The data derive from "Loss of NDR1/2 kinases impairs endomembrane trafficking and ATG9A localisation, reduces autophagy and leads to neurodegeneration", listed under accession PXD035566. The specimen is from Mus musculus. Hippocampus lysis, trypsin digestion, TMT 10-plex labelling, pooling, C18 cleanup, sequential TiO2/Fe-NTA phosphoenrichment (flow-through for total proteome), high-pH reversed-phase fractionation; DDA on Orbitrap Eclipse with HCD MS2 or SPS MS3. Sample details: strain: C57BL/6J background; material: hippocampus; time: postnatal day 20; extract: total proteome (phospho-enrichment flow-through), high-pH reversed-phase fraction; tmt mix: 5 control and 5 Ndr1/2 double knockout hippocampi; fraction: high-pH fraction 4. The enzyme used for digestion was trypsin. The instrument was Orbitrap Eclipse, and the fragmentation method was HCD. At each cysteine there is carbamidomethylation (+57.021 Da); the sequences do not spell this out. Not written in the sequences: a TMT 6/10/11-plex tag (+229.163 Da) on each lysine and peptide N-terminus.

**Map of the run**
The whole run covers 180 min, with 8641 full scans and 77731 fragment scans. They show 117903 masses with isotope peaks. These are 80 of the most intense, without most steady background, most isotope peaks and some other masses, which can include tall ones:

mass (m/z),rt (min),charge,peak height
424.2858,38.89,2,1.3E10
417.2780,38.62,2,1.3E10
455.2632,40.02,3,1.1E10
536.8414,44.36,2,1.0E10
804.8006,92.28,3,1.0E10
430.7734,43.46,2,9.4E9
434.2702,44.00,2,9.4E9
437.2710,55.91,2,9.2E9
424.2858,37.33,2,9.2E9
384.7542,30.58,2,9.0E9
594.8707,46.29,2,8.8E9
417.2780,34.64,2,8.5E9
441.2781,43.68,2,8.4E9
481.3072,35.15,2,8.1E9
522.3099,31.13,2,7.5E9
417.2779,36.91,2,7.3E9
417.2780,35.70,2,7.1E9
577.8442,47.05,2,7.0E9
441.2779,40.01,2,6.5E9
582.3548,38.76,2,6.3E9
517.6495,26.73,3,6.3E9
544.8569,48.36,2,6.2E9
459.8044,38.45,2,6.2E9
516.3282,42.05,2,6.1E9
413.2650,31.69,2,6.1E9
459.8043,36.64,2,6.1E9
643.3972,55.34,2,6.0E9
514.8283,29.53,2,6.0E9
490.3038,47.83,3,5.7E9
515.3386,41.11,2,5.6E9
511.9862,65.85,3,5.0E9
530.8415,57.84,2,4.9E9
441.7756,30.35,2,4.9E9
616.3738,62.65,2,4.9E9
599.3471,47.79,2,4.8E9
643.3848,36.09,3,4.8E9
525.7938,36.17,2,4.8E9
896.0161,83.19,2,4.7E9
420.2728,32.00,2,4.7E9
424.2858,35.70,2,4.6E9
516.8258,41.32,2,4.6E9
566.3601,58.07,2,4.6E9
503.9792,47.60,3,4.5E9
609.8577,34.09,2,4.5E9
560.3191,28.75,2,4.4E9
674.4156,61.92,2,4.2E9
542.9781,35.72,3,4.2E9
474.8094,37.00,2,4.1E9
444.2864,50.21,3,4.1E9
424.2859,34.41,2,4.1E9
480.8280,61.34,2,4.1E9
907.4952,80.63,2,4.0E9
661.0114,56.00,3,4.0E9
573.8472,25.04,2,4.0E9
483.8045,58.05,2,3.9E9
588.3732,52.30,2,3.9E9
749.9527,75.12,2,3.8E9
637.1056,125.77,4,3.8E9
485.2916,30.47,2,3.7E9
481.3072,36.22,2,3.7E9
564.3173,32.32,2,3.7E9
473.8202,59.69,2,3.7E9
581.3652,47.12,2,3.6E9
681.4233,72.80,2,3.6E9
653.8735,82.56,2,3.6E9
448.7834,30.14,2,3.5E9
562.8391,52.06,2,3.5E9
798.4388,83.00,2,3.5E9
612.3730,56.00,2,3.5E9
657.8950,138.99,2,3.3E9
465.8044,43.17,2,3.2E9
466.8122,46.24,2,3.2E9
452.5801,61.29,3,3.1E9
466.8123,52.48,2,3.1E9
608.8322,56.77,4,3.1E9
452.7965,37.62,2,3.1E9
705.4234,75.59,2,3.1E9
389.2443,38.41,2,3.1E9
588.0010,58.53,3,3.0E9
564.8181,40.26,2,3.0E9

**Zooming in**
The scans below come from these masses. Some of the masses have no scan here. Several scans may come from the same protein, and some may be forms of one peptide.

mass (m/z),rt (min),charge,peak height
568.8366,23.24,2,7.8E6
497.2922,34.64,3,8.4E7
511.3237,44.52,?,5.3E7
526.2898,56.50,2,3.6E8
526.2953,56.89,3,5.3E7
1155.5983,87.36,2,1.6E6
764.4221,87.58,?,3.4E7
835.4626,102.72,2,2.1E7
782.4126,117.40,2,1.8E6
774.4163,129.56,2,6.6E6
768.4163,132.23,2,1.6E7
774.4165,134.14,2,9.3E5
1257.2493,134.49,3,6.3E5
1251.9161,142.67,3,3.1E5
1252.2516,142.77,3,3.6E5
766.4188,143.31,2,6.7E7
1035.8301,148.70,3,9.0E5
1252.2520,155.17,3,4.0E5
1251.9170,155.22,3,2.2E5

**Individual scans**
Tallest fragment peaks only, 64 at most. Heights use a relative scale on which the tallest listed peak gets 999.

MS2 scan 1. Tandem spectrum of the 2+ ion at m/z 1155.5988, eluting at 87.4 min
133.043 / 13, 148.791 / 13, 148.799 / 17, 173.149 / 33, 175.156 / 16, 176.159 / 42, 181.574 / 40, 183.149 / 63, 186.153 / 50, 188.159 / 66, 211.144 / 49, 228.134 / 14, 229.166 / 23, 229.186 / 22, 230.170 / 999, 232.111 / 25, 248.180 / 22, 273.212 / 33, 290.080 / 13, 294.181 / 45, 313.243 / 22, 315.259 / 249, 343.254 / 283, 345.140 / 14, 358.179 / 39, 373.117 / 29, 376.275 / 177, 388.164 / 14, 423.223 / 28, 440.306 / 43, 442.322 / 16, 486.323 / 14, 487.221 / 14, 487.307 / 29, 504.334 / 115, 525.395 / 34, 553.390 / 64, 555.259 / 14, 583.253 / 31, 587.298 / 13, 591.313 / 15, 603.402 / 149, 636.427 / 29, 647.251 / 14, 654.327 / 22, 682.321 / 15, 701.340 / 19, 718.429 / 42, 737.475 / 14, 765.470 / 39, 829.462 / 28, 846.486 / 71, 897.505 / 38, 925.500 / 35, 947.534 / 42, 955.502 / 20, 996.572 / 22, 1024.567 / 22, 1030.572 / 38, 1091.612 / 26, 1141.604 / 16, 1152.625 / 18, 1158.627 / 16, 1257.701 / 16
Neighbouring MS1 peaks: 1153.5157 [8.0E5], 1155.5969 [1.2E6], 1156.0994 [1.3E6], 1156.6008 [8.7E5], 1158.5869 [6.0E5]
Fragment matches: 376.275 y1+, 504.334 y2+, 603.402 y3+, 718.429 y4+, 846.486 y5+, 947.534 y6+, 343.254 b1+, 440.306 b2+, 553.390 b3+, 829.462 b5+, 486.323 y2-H2O+, 487.307 y2-NH3+, 1030.572 y7-CH4SO+, 1158.627 y8-CH4SO+, 1257.701 y9-CH4SO+, 636.427 b4-CH4SO+, 765.470 b5-CH4SO+, 925.500 b6-CH4SO+, 1024.567 b7-CH4SO+, 1152.625 b8-CH4SO+, 315.259 a1+, 525.395 a3+, 345.140 int(TQD), 358.179 int(PLM(ox)), 388.164 int(CVQ), 487.221 int(PLM(ox)E), 647.251 int(PLM(ox)EC), 133.043 Imm-C(cam), 230.170 intact tag
Candidates, best first:
#1 LPLM(ox)ECVQM(ox)TQDVQK | 0.99
Protein: ATP-dependent 6-phosphofructokinase, platelet type (Pfkp, Q9WUA3)

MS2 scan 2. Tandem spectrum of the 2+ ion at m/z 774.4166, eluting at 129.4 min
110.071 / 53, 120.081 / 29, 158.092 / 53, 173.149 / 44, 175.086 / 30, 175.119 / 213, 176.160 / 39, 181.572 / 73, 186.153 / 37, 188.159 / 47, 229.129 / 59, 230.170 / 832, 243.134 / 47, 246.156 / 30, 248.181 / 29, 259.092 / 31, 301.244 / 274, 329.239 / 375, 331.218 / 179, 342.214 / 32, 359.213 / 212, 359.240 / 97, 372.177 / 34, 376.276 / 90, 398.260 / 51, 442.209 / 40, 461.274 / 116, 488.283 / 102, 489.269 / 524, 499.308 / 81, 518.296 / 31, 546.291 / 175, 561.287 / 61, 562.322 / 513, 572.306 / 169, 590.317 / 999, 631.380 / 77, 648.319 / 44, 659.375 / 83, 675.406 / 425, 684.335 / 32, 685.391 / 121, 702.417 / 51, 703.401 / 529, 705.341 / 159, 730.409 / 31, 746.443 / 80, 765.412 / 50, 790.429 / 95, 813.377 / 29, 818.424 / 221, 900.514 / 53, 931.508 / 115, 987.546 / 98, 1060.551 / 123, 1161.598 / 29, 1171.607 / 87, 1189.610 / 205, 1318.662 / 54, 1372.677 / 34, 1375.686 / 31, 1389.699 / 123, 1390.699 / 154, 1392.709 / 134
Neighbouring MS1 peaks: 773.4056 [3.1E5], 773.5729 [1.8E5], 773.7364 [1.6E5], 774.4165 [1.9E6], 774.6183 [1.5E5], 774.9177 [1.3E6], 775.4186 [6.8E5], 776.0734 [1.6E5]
Fragment matches: 175.119 y1+, 246.156 y2+, 359.240 y3+, 488.283 y4+, 730.409 y6+, 900.514 y8+, 987.546 y9+, 359.213 b1+, 561.287 b2+, 648.319 b3+, 705.341 b4+, 818.424 b5+, 931.508 b6+, 1060.551 b7+, 158.092 y1-NH3+, 229.129 y2-NH3+, 342.214 y3-NH3+, 1171.607 y10-H2O+, 331.218 a1+, 790.429 a5+, 765.412 parent-H2O++, 372.177 int(LEE), 230.170 intact tag
Candidates, best first:
#1 EW(ox)SGLLEELAR | 0.90
Protein: ATP-dependent 6-phosphofructokinase, platelet type (Pfkp, Q9WUA3)

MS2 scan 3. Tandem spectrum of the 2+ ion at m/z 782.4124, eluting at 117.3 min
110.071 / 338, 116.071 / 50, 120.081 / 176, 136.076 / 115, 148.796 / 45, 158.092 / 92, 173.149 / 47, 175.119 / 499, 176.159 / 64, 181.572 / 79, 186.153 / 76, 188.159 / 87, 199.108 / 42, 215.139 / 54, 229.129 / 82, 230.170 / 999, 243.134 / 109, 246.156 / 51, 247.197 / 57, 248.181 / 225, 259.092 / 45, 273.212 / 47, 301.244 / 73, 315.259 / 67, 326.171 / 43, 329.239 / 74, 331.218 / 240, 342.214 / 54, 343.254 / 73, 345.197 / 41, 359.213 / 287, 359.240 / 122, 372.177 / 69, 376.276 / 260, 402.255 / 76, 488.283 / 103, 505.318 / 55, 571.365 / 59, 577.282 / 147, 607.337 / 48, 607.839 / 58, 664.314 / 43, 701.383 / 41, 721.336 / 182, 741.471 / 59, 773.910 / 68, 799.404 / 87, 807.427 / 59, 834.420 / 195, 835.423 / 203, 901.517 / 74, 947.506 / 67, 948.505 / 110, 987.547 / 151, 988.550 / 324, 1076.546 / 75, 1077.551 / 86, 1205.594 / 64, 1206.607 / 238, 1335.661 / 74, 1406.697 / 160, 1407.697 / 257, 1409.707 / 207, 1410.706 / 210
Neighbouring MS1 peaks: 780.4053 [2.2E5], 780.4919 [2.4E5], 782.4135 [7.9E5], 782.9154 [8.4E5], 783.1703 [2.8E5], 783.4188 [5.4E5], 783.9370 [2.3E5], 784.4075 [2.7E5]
Relative to scan 2, this peptide measures about 15.99 Da heavier. The peaks in common include that scan's b1+, y1+, y2+, y3+, y4+ and y9+. Shifted by that mass: scan 2's b2+ to 577.282, b3+ to 664.314, b4+ to 721.336, b5+ to 834.420, b6+ to 947.506.
Fragment matches: 175.119 y1+, 246.156 y2+, 359.240 y3+, 488.283 y4+, 987.547 y9+, 359.213 b1+, 577.282 b2+, 664.314 b3+, 721.336 b4+, 834.420 b5+, 947.506 b6+, 1076.546 b7+, 1205.594 b8+, 158.092 y1-NH3+, 229.129 y2-NH3+, 342.214 y3-NH3+, 331.218 a1+, 372.177 int(LEE), 230.170 intact tag, 835.423 b5+ isotope, 1077.551 b7+ isotope
Candidates, best first:
#1 EW(diox)SGLLEELAR | 0.90
Protein: ATP-dependent 6-phosphofructokinase, platelet type (Pfkp, Q9WUA3)

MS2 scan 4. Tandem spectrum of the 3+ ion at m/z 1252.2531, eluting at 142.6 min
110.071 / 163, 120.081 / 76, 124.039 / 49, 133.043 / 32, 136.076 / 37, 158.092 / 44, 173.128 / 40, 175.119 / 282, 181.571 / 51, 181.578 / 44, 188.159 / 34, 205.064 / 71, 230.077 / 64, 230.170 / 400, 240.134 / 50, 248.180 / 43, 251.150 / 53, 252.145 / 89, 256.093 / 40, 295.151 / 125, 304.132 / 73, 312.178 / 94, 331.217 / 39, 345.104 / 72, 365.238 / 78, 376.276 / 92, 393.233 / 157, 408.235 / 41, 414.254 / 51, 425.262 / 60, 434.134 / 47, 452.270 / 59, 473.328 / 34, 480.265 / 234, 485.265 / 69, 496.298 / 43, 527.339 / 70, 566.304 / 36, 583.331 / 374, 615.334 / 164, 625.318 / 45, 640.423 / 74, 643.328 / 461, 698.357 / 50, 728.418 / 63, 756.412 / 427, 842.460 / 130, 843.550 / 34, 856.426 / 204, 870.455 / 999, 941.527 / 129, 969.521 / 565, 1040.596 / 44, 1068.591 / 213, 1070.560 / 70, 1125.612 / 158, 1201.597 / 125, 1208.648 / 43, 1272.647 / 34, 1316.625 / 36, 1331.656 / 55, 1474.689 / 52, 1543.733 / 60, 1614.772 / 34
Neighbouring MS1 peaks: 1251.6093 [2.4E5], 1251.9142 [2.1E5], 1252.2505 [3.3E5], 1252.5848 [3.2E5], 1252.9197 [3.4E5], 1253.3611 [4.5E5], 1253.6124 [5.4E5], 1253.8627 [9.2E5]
Fragment matches: 175.119 y1+, 312.178 y2+, 425.262 y3+, 496.298 y4+, 583.331 y5+, 698.357 y6+, 856.426 y8+, 1070.560 y10+, 1201.597 y11+, 1316.625 y12+, 1474.689 y14+, 393.233 b1+, 480.265 b2+, 643.328 b3+, 756.412 b4+, 870.455 b5+, 969.521 b6+, 1068.591 b7+, 1125.612 b8+, 1272.647 b9+, 158.092 y1-NH3+, 295.151 y2-NH3+, 408.235 y3-NH3+, 566.304 y5-NH3+, 625.318 b3-H2O+, 1208.648 b9-CH4SO+, 365.238 a1+, 452.270 a2+, 615.334 a3+, 728.418 a4+, 842.460 a5+, 941.527 a6+, 1040.596 a7+, 205.064 int(GM(ox)), 230.077 int(DN), 251.150 int(LH), 304.132 int(VGM(ox)), 345.104 int(DND), 434.134 int(CGTD), 110.071 Imm-H, 120.081 Imm-F, 133.043 Imm-C(cam), 136.076 Imm-Y, 230.170 intact tag
Candidates, best first:
#1 YSYLNVVGM(ox)VGSIDNDFCGTDMTIGTDSALHR picked at isotope +1 | 0.90
#2 YSYLNVVGM(ox)VGSIDNDFCGTDMITGTDSALHR picked at isotope +1 | 0.05
The order of two neighbouring residues is in doubt.
Protein: ATP-dependent 6-phosphofructokinase, platelet type (Pfkp, Q9WUA3)

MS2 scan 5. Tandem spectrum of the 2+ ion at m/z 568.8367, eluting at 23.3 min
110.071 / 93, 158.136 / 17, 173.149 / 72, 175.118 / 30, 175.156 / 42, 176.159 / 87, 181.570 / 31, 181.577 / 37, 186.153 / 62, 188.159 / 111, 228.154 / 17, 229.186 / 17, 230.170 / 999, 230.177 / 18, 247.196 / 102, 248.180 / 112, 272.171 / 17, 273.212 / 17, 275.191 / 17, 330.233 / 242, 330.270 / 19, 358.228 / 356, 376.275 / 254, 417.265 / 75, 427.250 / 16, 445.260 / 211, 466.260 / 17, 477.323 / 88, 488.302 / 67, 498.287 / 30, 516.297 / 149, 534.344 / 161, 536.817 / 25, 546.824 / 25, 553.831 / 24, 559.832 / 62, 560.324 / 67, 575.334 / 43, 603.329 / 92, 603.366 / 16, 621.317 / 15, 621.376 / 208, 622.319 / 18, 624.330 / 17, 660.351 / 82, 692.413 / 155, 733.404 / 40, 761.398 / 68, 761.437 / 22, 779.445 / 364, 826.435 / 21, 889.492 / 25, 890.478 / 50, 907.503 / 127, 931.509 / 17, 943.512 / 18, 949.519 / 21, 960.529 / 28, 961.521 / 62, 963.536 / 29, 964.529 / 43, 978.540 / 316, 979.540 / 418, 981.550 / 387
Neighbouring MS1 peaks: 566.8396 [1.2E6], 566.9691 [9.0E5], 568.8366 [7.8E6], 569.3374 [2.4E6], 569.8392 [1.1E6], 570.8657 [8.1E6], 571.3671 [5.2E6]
Fragment matches: 376.275 y1+, 477.323 y2+, 534.344 y3+, 621.376 y4+, 692.413 y5+, 779.445 y6+, 358.228 b1+, 445.260 b2+, 516.297 b3+, 603.329 b4+, 660.351 b5+, 761.398 b6+, 603.366 y4-H2O+, 761.437 y6-H2O+, 427.250 b2-H2O+, 498.287 b3-H2O+, 330.233 a1+, 417.265 a2+, 488.302 a3+, 575.334 a4+, 733.404 a6+, 559.832 parent-H2O++, 560.324 parent-NH3++, 230.170 intact tag
Candidates, best first:
#1 QSASGTK | 0.99
Protein: ATP-dependent 6-phosphofructokinase, platelet type (Pfkp, Q9WUA3) (or a close relative)

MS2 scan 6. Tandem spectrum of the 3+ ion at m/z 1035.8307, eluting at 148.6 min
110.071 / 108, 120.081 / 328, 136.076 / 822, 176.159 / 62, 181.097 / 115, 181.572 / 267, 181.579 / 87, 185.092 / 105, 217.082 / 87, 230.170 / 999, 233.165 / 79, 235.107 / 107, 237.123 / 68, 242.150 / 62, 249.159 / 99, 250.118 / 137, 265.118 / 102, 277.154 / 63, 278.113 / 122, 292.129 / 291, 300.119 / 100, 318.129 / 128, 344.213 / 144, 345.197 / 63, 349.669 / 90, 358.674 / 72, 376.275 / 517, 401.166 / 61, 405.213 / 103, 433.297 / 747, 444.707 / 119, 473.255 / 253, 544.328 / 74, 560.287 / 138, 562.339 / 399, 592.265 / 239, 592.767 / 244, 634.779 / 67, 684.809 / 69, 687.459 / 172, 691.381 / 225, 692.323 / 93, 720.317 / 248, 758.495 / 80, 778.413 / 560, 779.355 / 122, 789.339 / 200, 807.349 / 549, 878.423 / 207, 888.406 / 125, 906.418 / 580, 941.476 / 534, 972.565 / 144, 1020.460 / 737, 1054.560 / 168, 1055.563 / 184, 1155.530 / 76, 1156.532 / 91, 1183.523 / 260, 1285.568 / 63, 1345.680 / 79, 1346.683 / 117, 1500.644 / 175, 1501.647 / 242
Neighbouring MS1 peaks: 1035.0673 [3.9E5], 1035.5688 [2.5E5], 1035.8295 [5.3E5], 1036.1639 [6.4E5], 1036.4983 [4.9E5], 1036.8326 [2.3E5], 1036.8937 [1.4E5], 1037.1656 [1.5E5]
Fragment matches: 376.275 y1+, 433.297 y2+, 562.339 y3+, 691.381 y4+, 778.413 y5+, 941.476 y6+, 1054.560 y7+, 1345.680 y9+, 344.213 b1+, 473.255 b2+, 560.287 b3+, 720.317 b4+, 807.349 b5+, 906.418 b6+, 1020.460 b7+, 1183.523 b8+, 1500.644 b11+, 544.328 y3-H2O+, 789.339 b5-H2O+, 888.406 b6-H2O+, 692.323 a4+, 779.355 a5+, 878.423 a6+, 1155.530 a8+, 217.082 int(ES), 237.123 int(YT-CO), 242.150 int(QL), 249.159 int(IY-CO), 250.118 int(NY-CO), 265.118 int(YT), 277.154 int(IY), 278.113 int(NY), 292.129 int(YQ), 300.119 int(TTD-H2O), 318.129 int(TTD), 405.213 int(IYQ), 120.081 Imm-F, 136.076 Imm-Y, 230.170 intact tag, 1055.563 y7+ isotope, 1156.532 a8+ isotope, 1346.683 y9+ isotope, 1501.647 b11+ isotope
Candidates, best first:
#1 NESCSVNYTTDFIYQLYSEEGK | 0.99
Protein: ATP-dependent 6-phosphofructokinase, platelet type (Pfkp, Q9WUA3)

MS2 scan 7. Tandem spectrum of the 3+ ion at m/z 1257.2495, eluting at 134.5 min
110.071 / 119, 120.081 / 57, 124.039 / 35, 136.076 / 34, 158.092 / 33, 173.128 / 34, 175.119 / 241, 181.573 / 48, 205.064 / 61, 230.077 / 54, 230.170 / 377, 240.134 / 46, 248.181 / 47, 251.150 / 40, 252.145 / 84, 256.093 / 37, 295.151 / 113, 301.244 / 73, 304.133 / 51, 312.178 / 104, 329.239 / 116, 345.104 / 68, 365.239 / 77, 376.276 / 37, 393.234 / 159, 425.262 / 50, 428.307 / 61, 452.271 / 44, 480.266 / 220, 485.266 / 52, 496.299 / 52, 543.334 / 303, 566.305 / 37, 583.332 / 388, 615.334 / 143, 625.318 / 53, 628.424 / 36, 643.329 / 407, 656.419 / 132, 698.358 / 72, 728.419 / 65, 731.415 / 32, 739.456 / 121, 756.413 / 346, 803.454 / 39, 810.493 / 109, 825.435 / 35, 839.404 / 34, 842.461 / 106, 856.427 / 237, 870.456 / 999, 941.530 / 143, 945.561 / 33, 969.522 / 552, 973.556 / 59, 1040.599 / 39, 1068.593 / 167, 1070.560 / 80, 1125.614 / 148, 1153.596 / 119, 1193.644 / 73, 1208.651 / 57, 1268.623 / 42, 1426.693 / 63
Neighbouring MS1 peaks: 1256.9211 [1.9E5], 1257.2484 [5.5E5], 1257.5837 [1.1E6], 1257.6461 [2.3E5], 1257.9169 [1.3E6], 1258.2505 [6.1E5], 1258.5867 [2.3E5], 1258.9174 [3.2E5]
Fragment matches: 175.119 y1+, 312.178 y2+, 425.262 y3+, 496.299 y4+, 583.332 y5+, 698.358 y6+, 856.427 y8+, 1070.560 y10+, 393.234 b1+, 480.266 b2+, 643.329 b3+, 756.413 b4+, 870.456 b5+, 969.522 b6+, 1068.593 b7+, 1125.614 b8+, 158.092 y1-NH3+, 295.151 y2-NH3+, 566.305 y5-NH3+, 839.404 y8-NH3+, 1153.596 y11-CH4SO+, 1268.623 y12-CH4SO+, 1426.693 y14-CH4SO+, 625.318 b3-H2O+, 1208.651 b9-CH4SO+, 365.239 a1+, 452.271 a2+, 615.334 a3+, 728.419 a4+, 842.461 a5+, 941.530 a6+, 1040.599 a7+, 205.064 int(GM(ox)), 230.077 int(DN), 251.150 int(LH), 304.133 int(VGM(ox)), 345.104 int(DND), 110.071 Imm-H, 120.081 Imm-F, 136.076 Imm-Y, 230.170 intact tag
Candidates, best first:
#1 YSYLNVVGM(ox)VGSIDNDFCGTDM(ox)TIGTDSALHR | 0.90
#2 YSYLNVVGM(ox)VGSIDNDFCGTDM(ox)ITGTDSALHR | 0.10
The order of two neighbouring residues is in doubt.
Protein: ATP-dependent 6-phosphofructokinase, platelet type (Pfkp, Q9WUA3)

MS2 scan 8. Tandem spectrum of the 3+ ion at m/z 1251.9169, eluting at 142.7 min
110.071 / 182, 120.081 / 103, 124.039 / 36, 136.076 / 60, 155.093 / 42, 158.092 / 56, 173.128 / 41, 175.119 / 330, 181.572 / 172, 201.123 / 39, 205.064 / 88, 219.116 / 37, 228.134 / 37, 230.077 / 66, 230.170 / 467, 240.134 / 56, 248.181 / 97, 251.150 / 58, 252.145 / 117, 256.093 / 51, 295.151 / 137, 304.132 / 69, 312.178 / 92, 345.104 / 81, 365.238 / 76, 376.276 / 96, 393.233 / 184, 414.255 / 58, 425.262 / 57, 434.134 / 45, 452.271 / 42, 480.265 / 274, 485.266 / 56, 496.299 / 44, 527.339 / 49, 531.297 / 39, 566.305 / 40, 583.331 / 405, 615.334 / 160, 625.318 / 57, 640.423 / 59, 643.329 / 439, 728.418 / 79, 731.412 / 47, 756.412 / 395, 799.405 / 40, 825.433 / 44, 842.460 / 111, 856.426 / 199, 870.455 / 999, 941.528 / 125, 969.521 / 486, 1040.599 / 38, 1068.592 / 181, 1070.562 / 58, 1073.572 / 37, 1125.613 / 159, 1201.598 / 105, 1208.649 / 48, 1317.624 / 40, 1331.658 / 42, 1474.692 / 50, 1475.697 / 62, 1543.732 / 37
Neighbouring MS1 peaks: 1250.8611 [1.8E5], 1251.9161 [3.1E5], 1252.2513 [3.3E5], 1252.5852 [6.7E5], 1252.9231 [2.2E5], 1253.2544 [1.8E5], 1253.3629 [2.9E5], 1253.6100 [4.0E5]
Relative to scan 7, the neutral mass is about 16.00 Da lighter. Recurring here: that scan's b8+, y1+, y2+, y3+, y4+, y5+, y8+ and y10+.
Fragment matches: 175.119 y1+, 312.178 y2+, 425.262 y3+, 496.299 y4+, 583.331 y5+, 799.405 y7+, 856.426 y8+, 1070.562 y10+, 1201.598 y11+, 1474.692 y14+, 393.233 b1+, 480.265 b2+, 643.329 b3+, 756.412 b4+, 870.455 b5+, 969.521 b6+, 1068.592 b7+, 1125.613 b8+, 158.092 y1-NH3+, 295.151 y2-NH3+, 566.305 y5-NH3+, 625.318 b3-H2O+, 1208.649 b9-CH4SO+, 365.238 a1+, 452.271 a2+, 615.334 a3+, 728.418 a4+, 842.460 a5+, 941.528 a6+, 1040.599 a7+, 173.128 int(SI-CO), 201.123 int(SI), 205.064 int(GM(ox)), 228.134 int(LN), 230.077 int(DN), 251.150 int(LH), 304.132 int(VGM(ox)), 345.104 int(DND), 434.134 int(CGTD), 110.071 Imm-H, 120.081 Imm-F, 136.076 Imm-Y, 230.170 intact tag, 1475.697 y14+ isotope
Candidates, best first:
#1 YSYLNVVGM(ox)VGSIDNDFCGTDMTIGTDSALHR | 0.95
Protein: ATP-dependent 6-phosphofructokinase, platelet type (Pfkp, Q9WUA3)

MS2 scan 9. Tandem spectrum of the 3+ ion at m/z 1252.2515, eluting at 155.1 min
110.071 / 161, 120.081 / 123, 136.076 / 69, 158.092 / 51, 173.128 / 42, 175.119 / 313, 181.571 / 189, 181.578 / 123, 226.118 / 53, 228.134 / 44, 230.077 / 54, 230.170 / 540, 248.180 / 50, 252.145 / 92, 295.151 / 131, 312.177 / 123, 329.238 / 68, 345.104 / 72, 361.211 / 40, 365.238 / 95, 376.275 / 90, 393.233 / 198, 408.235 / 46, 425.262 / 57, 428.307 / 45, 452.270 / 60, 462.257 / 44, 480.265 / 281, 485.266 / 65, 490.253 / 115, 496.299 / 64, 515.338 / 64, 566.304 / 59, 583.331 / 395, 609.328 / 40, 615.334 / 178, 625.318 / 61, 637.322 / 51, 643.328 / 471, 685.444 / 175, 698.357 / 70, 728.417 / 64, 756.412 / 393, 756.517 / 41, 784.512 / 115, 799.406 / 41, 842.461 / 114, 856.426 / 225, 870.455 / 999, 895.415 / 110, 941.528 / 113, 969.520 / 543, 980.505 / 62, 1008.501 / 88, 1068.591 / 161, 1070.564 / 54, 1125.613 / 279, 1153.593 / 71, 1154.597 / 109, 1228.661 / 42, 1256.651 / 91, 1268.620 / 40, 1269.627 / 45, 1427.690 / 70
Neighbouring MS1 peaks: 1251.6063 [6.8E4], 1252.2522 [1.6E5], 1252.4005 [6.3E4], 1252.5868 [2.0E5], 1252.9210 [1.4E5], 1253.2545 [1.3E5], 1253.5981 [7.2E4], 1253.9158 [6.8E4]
Fragment matches: 175.119 y1+, 312.177 y2+, 425.262 y3+, 496.299 y4+, 583.331 y5+, 698.357 y6+, 799.406 y7+, 856.426 y8+, 1070.564 y10+, 393.233 b1+, 480.265 b2+, 643.328 b3+, 756.412 b4+, 870.455 b5+, 969.520 b6+, 1068.591 b7+, 1125.613 b8+, 1256.651 b9+, 158.092 y1-NH3+, 295.151 y2-NH3+, 408.235 y3-NH3+, 566.304 y5-NH3+, 1153.593 y11-CH4SO+, 1268.620 y12-CH4SO+, 462.257 b2-H2O+, 625.318 b3-H2O+, 365.238 a1+, 452.270 a2+, 615.334 a3+, 728.417 a4+, 842.461 a5+, 941.528 a6+, 1228.661 a9+, 228.134 int(LN), 230.077 int(DN), 345.104 int(DND), 110.071 Imm-H, 120.081 Imm-F, 136.076 Imm-Y, 230.170 intact tag, 1154.597 y11-CH4SO+ isotope, 1269.627 y12-CH4SO+ isotope
Candidates, best first:
#1 YSYLNVVGMVGSIDNDFCGTDM(ox)TIGTDSALHR picked at isotope +1 | 0.85
#2 YSYLNVVGMVGSIDNDFCGTDM(ox)ITGTDSALHR picked at isotope +1 | 0.05
#3 YSYLNVVGM(ox)VGSIDNDFCGTDMTIGTDSALHR picked at isotope +1 | 0.05
Protein: ATP-dependent 6-phosphofructokinase, platelet type (Pfkp, Q9WUA3)

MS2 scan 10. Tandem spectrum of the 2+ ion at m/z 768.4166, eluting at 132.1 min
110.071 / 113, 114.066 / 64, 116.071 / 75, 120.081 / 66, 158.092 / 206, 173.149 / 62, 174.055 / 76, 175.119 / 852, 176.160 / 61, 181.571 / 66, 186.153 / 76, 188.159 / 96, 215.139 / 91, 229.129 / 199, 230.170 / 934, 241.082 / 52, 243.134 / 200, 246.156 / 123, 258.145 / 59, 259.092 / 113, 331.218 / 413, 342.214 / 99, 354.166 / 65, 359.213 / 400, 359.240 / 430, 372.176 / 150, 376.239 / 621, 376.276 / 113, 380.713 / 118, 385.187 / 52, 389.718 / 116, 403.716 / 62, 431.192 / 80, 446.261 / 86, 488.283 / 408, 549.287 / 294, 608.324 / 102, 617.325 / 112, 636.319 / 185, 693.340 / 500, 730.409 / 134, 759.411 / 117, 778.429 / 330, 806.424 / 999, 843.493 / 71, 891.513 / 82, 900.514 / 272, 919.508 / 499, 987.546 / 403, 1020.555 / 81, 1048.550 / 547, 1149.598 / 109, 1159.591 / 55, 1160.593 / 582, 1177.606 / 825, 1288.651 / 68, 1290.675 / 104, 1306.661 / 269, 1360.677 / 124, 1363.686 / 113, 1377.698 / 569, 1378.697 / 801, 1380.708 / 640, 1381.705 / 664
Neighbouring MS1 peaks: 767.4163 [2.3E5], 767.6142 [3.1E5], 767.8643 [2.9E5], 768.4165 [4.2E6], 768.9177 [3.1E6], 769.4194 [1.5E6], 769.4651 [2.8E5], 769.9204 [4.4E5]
Against scan 2, this peptide measures about 12.00 Da lighter. Shared peaks include that scan's b1+, y1+, y2+, y3+, y4+, y6+, y8+ and y9+. Shifted by that mass: scan 2's b2+ to 549.287, b3+ to 636.319, b4+ to 693.340, b5+ to 806.424, b6+ to 919.508.
Fragment matches: 175.119 y1+, 246.156 y2+, 359.240 y3+, 488.283 y4+, 617.325 y5+, 730.409 y6+, 843.493 y7+, 900.514 y8+, 987.546 y9+, 359.213 b1+, 549.287 b2+, 636.319 b3+, 693.340 b4+, 806.424 b5+, 919.508 b6+, 1048.550 b7+, 1290.675 b9+, 158.092 y1-NH3+, 229.129 y2-NH3+, 342.214 y3-NH3+, 1160.593 y10-NH3+, 1159.591 b8-H2O+, 331.218 a1+, 608.324 a3+, 778.429 a5+, 891.513 a6+, 1020.555 a7+, 759.411 parent-H2O++, 215.139 int(LE-CO), 241.082 int(EE-H2O), 243.134 int(LE), 258.145 int(SGL), 259.092 int(EE), 354.166 int(LEE-H2O), 372.176 int(LEE), 230.170 intact tag
Candidates, best first:
#1 EW(kyn)SGLLEELAR | 0.90
Protein: ATP-dependent 6-phosphofructokinase, platelet type (Pfkp, Q9WUA3)

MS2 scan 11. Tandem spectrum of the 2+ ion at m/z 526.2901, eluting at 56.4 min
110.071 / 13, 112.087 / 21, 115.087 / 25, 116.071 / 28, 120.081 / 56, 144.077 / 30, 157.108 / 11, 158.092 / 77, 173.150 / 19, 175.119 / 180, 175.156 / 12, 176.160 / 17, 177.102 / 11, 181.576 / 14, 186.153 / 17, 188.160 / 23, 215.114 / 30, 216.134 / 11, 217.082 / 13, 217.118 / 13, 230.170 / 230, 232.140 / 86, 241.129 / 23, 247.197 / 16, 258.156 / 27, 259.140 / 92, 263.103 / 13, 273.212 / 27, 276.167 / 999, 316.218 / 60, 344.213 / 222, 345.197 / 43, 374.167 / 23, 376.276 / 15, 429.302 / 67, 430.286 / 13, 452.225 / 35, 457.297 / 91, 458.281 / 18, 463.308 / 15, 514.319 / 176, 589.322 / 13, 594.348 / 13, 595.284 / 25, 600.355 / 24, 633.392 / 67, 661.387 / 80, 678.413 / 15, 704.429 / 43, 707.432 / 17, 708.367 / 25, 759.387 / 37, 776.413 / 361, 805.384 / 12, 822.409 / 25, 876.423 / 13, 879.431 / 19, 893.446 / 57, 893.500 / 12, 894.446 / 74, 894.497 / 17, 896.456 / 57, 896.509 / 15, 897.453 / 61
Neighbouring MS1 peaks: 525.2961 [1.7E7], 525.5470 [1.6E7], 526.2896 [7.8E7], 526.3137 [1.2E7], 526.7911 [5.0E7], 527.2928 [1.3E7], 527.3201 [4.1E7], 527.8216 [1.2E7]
Fragment matches: 175.119 y1+, 276.167 y2+, 595.284 y5+, 708.367 y6+, 344.213 b1+, 457.297 b2+, 514.319 b3+, 661.387 b4+, 776.413 b5+, 157.108 y1-H2O+, 158.092 y1-NH3+, 258.156 y2-H2O+, 259.140 y2-NH3+, 374.167 y3-NH3+, 759.387 b5-NH3+, 316.218 a1+, 429.302 a2+, 633.392 a4+, 217.082 int(DT), 263.103 int(FD), 112.087 Imm-R-NH3, 120.081 Imm-F, 230.170 intact tag
Candidates, best first:
#1 NLGFDTR | 0.99
Protein: ATP-dependent 6-phosphofructokinase, platelet type (Pfkp, Q9WUA3)

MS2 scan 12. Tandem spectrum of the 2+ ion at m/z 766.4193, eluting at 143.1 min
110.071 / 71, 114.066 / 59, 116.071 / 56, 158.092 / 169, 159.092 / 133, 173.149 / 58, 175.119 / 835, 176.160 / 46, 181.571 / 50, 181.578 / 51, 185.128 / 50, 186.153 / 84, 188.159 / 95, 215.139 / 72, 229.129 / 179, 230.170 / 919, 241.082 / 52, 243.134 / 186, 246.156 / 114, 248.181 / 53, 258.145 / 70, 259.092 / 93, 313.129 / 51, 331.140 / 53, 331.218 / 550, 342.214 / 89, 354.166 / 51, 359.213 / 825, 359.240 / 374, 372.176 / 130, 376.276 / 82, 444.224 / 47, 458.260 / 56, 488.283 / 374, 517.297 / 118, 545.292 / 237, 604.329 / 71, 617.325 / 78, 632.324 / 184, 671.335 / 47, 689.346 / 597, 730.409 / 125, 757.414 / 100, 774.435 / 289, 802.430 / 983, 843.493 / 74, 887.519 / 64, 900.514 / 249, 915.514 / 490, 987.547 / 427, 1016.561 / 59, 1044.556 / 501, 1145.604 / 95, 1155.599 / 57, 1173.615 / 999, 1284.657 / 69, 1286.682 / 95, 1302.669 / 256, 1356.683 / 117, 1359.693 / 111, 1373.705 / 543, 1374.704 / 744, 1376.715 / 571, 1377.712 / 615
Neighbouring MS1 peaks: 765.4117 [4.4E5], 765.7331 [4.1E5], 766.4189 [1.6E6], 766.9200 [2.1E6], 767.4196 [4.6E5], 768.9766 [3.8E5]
Compared with scan 10, the neutral mass is about 3.99 Da lighter. Recurring here: scan 10's y2+, y3+, y4+, y5+, y6+, y7+, y8+ and y9+. Shifted by that mass: that scan's b2+ to 545.292, b3+ to 632.324, b4+ to 689.346, b5+ to 802.430, b6+ to 915.514.
Fragment matches: 175.119 y1+, 246.156 y2+, 359.240 y3+, 488.283 y4+, 617.325 y5+, 730.409 y6+, 843.493 y7+, 900.514 y8+, 987.547 y9+, 359.213 b1+, 545.292 b2+, 632.324 b3+, 689.346 b4+, 802.430 b5+, 915.514 b6+, 1044.556 b7+, 1286.682 b9+, 158.092 y1-NH3+, 229.129 y2-NH3+, 342.214 y3-NH3+, 671.335 b4-H2O+, 331.218 a1+, 517.297 a2+, 604.329 a3+, 774.435 a5+, 887.519 a6+, 1016.561 a7+, 757.414 parent-H2O++, 185.128 int(LA), 215.139 int(LE-CO), 241.082 int(EE-H2O), 243.134 int(LE), 258.145 int(SGL), 259.092 int(EE), 313.129 int(WSG-H2O), 331.140 int(WSG), 354.166 int(LEE-H2O), 372.176 int(LEE), 444.224 int(WSGL), 159.092 Imm-W, 230.170 intact tag
Candidates, best first:
#1 EWSGLLEELAR | 0.99
Protein: ATP-dependent 6-phosphofructokinase, platelet type (Pfkp, Q9WUA3)

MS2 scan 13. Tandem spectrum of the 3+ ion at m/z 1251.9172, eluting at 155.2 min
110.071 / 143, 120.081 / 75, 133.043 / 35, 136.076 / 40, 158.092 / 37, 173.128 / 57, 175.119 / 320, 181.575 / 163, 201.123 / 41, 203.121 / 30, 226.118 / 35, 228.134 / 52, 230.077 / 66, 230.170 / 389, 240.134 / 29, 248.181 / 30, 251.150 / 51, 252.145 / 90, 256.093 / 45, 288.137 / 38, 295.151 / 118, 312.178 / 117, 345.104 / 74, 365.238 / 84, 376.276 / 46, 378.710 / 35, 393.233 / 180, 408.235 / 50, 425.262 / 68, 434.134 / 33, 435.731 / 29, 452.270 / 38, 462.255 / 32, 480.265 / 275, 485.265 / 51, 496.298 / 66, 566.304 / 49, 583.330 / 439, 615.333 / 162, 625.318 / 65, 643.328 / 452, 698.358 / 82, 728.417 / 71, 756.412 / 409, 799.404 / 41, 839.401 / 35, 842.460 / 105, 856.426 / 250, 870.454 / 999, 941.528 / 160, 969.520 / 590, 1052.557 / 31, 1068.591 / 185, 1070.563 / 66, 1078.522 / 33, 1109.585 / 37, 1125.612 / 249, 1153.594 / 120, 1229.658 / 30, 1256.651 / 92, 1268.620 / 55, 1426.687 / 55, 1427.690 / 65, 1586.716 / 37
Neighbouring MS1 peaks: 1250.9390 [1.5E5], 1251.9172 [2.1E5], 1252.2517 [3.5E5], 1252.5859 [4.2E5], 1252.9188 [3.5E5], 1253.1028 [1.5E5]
Same precursor as scan 8, but 12 min later. A modification may sit on another residue here, which would move the fragments between the two sites. Shared peaks include that scan's y1+, y2+, y3+, y4+, y5+, y7+, y8+ and y10+.
Fragment matches: 175.119 y1+, 312.178 y2+, 425.262 y3+, 496.298 y4+, 583.330 y5+, 698.358 y6+, 799.404 y7+, 856.426 y8+, 1070.563 y10+, 393.233 b1+, 480.265 b2+, 643.328 b3+, 756.412 b4+, 870.454 b5+, 969.520 b6+, 1068.591 b7+, 1125.612 b8+, 1256.651 b9+, 158.092 y1-NH3+, 295.151 y2-NH3+, 408.235 y3-NH3+, 566.304 y5-NH3+, 839.401 y8-NH3+, 1052.557 y10-H2O+, 1153.594 y11-CH4SO+, 1268.620 y12-CH4SO+, 1426.687 y14-CH4SO+, 1586.716 y15-CH4SO+, 462.255 b2-H2O+, 625.318 b3-H2O+, 365.238 a1+, 452.270 a2+, 615.333 a3+, 728.417 a4+, 842.460 a5+, 941.528 a6+, 173.128 int(SI-CO), 201.123 int(SI), 228.134 int(LN), 230.077 int(DN), 251.150 int(LH), 288.137 int(VGM), 345.104 int(DND), 434.134 int(CGTD), 110.071 Imm-H, 120.081 Imm-F, 133.043 Imm-C(cam), 136.076 Imm-Y, 230.170 intact tag, 1427.690 y14-CH4SO+ isotope
Candidates, best first:
#1 YSYLNVVGMVGSIDNDFCGTDM(ox)TIGTDSALHR | 0.85
#2 YSYLNVVGMVGSIDNDFCGTDM(ox)ITGTDSALHR | 0.10
The order of two neighbouring residues is in doubt.
Protein: ATP-dependent 6-phosphofructokinase, platelet type (Pfkp, Q9WUA3)

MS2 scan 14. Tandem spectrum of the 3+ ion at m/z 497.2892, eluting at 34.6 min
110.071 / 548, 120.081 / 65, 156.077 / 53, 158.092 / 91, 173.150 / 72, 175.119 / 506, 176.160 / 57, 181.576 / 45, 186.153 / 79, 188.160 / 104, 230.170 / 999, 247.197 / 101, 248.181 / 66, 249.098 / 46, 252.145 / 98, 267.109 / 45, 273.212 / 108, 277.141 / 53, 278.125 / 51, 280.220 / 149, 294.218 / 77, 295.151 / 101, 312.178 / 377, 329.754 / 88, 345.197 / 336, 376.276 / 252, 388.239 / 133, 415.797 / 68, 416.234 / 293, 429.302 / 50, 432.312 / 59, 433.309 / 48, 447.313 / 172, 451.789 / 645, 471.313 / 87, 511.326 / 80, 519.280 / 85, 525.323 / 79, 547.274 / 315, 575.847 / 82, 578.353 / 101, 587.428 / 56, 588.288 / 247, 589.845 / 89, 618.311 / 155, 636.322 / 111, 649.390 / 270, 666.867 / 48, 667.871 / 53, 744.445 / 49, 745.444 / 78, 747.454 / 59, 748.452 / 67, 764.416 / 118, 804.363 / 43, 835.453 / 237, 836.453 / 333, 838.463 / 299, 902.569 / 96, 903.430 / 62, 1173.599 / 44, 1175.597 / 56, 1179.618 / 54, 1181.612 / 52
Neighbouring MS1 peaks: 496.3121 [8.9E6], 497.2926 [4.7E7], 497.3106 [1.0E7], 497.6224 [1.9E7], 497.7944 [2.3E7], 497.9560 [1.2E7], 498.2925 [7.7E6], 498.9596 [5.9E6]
Fragment matches: 175.119 y1+, 312.178 y2+, 588.288 y4+, 804.363 y6+, 903.430 y7+, 587.428 b1+, 294.218 b1++, 902.569 b4+, 451.789 b4++, 525.323 b5++, 589.845 b6++, 158.092 y1-NH3+, 295.151 y2-NH3+, 110.071 Imm-H, 120.081 Imm-F, 230.170 intact tag
Candidates, best first:
#1 KVTDFEHR | 0.99
Protein: ATP-dependent 6-phosphofructokinase, platelet type (Pfkp, Q9WUA3)

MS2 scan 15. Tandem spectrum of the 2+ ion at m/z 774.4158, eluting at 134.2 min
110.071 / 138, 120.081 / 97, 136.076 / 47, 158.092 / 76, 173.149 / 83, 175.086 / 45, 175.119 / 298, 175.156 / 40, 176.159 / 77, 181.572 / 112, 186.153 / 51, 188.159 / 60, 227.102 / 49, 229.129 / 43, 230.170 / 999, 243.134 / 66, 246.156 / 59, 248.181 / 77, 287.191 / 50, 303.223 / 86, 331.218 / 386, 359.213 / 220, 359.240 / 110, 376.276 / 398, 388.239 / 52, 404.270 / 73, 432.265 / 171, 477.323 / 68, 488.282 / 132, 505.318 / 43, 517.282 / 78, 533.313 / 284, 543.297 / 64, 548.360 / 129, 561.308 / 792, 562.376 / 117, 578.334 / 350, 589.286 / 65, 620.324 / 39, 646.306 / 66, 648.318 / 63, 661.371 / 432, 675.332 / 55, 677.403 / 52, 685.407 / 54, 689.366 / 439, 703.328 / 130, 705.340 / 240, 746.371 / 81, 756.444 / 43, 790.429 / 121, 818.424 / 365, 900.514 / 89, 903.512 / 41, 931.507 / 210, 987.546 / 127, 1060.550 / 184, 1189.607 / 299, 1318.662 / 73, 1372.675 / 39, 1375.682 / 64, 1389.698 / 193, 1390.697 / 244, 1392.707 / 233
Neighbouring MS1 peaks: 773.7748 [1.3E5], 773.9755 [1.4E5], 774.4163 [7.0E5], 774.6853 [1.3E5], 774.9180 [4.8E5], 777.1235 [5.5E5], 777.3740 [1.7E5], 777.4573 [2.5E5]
Same precursor as scan 2, but 5 min later. Shared peaks include scan 2's b6+, b7+, y1+, y2+, y3+, y4+, y8+ and y9+.
Fragment matches: 175.119 y1+, 246.156 y2+, 359.240 y3+, 488.282 y4+, 900.514 y8+, 987.546 y9+, 359.213 b1+, 648.318 b3+, 705.340 b4+, 818.424 b5+, 931.507 b6+, 1060.550 b7+, 158.092 y1-NH3+, 229.129 y2-NH3+, 331.218 a1+, 620.324 a3+, 790.429 a5+, 903.512 a6+, 230.170 intact tag
Candidates, best first:
#1 EW(ox)SGLLEELAR | 0.90
Protein: ATP-dependent 6-phosphofructokinase, platelet type (Pfkp, Q9WUA3)

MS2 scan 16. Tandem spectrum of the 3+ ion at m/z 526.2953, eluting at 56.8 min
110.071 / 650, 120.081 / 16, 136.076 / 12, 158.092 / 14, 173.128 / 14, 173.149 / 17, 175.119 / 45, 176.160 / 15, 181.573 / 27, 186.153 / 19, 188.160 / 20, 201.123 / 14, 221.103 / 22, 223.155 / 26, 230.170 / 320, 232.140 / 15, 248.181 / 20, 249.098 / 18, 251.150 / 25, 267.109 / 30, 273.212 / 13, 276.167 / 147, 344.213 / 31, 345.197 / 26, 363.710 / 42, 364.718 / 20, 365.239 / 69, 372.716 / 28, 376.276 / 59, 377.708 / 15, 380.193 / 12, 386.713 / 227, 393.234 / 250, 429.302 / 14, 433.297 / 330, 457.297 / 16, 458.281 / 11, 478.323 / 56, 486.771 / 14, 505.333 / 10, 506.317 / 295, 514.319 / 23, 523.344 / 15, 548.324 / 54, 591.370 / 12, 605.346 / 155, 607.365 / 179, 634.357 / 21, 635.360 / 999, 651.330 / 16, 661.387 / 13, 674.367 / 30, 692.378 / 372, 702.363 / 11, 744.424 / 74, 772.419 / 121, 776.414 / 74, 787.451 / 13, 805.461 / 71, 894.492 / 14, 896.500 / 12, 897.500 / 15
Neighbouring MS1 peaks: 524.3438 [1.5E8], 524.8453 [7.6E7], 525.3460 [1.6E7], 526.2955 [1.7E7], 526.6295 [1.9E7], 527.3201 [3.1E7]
Fragment matches: 376.276 y1+, 433.297 y2+, 548.324 y3+, 605.346 y4+, 692.378 y5+, 805.461 y6+, 393.234 b1+, 506.317 b2+, 635.360 b3+, 772.419 b4+, 386.713 b4++, 486.771 b6++, 674.367 y5-H2O+, 787.451 y6-H2O+, 377.708 b4-H2O++, 365.239 a1+, 478.323 a2+, 607.365 a3+, 744.424 a4+, 173.128 int(LS-CO), 201.123 int(LS), 223.155 int(HL-CO), 249.098 int(EH-H2O), 251.150 int(HL), 267.109 int(EH), 380.193 int(LEH), 110.071 Imm-H, 136.076 Imm-Y, 230.170 intact tag
Candidates, best first:
#1 YLEHLSGDGK | 0.99
Protein: ATP-dependent 6-phosphofructokinase, platelet type (Pfkp, Q9WUA3)

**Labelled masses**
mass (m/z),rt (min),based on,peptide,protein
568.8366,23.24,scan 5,QSASGTK,Pfkp (or a close relative)
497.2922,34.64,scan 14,KVTDFEHR,Pfkp
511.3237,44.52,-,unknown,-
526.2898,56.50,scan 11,NLGFDTR,Pfkp
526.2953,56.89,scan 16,YLEHLSGDGK,Pfkp
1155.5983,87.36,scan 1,LPLM(ox)ECVQM(ox)TQDVQK,Pfkp
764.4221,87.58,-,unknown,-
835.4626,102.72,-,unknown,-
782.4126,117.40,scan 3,EW(diox)SGLLEELAR,Pfkp
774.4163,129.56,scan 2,EW(ox)SGLLEELAR,Pfkp
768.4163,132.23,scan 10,EW(kyn)SGLLEELAR,Pfkp
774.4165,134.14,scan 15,EW(ox)SGLLEELAR,Pfkp
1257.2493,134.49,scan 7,YSYLNVVGM(ox)VGSIDNDFCGTDM(ox)TIGTDSALHR,Pfkp
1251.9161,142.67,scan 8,YSYLNVVGM(ox)VGSIDNDFCGTDMTIGTDSALHR,Pfkp
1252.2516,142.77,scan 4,YSYLNVVGM(ox)VGSIDNDFCGTDMTIGTDSALHR picked at isotope +1,Pfkp
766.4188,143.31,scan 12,EWSGLLEELAR,Pfkp
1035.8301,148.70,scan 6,NESCSVNYTTDFIYQLYSEEGK,Pfkp
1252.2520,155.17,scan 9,YSYLNVVGMVGSIDNDFCGTDM(ox)TIGTDSALHR picked at isotope +1 (site uncertain),Pfkp
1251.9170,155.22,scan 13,YSYLNVVGMVGSIDNDFCGTDM(ox)TIGTDSALHR,Pfkp

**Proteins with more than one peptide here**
- Scans 1, 2, 3, 4, 5, 6, 7, 8, 9, 10, 11, 12, 13, 14, 15 and 16: 8 peptides of ATP-dependent 6-phosphofructokinase, platelet type (Pfkp, Q9WUA3). These scans cover residues 15-24, 139-149, 161-192, 294-300, 354-368, 567-573, 637-658 and 736-743 of its 784 residues. 1 of the peptides could also come from a close relative.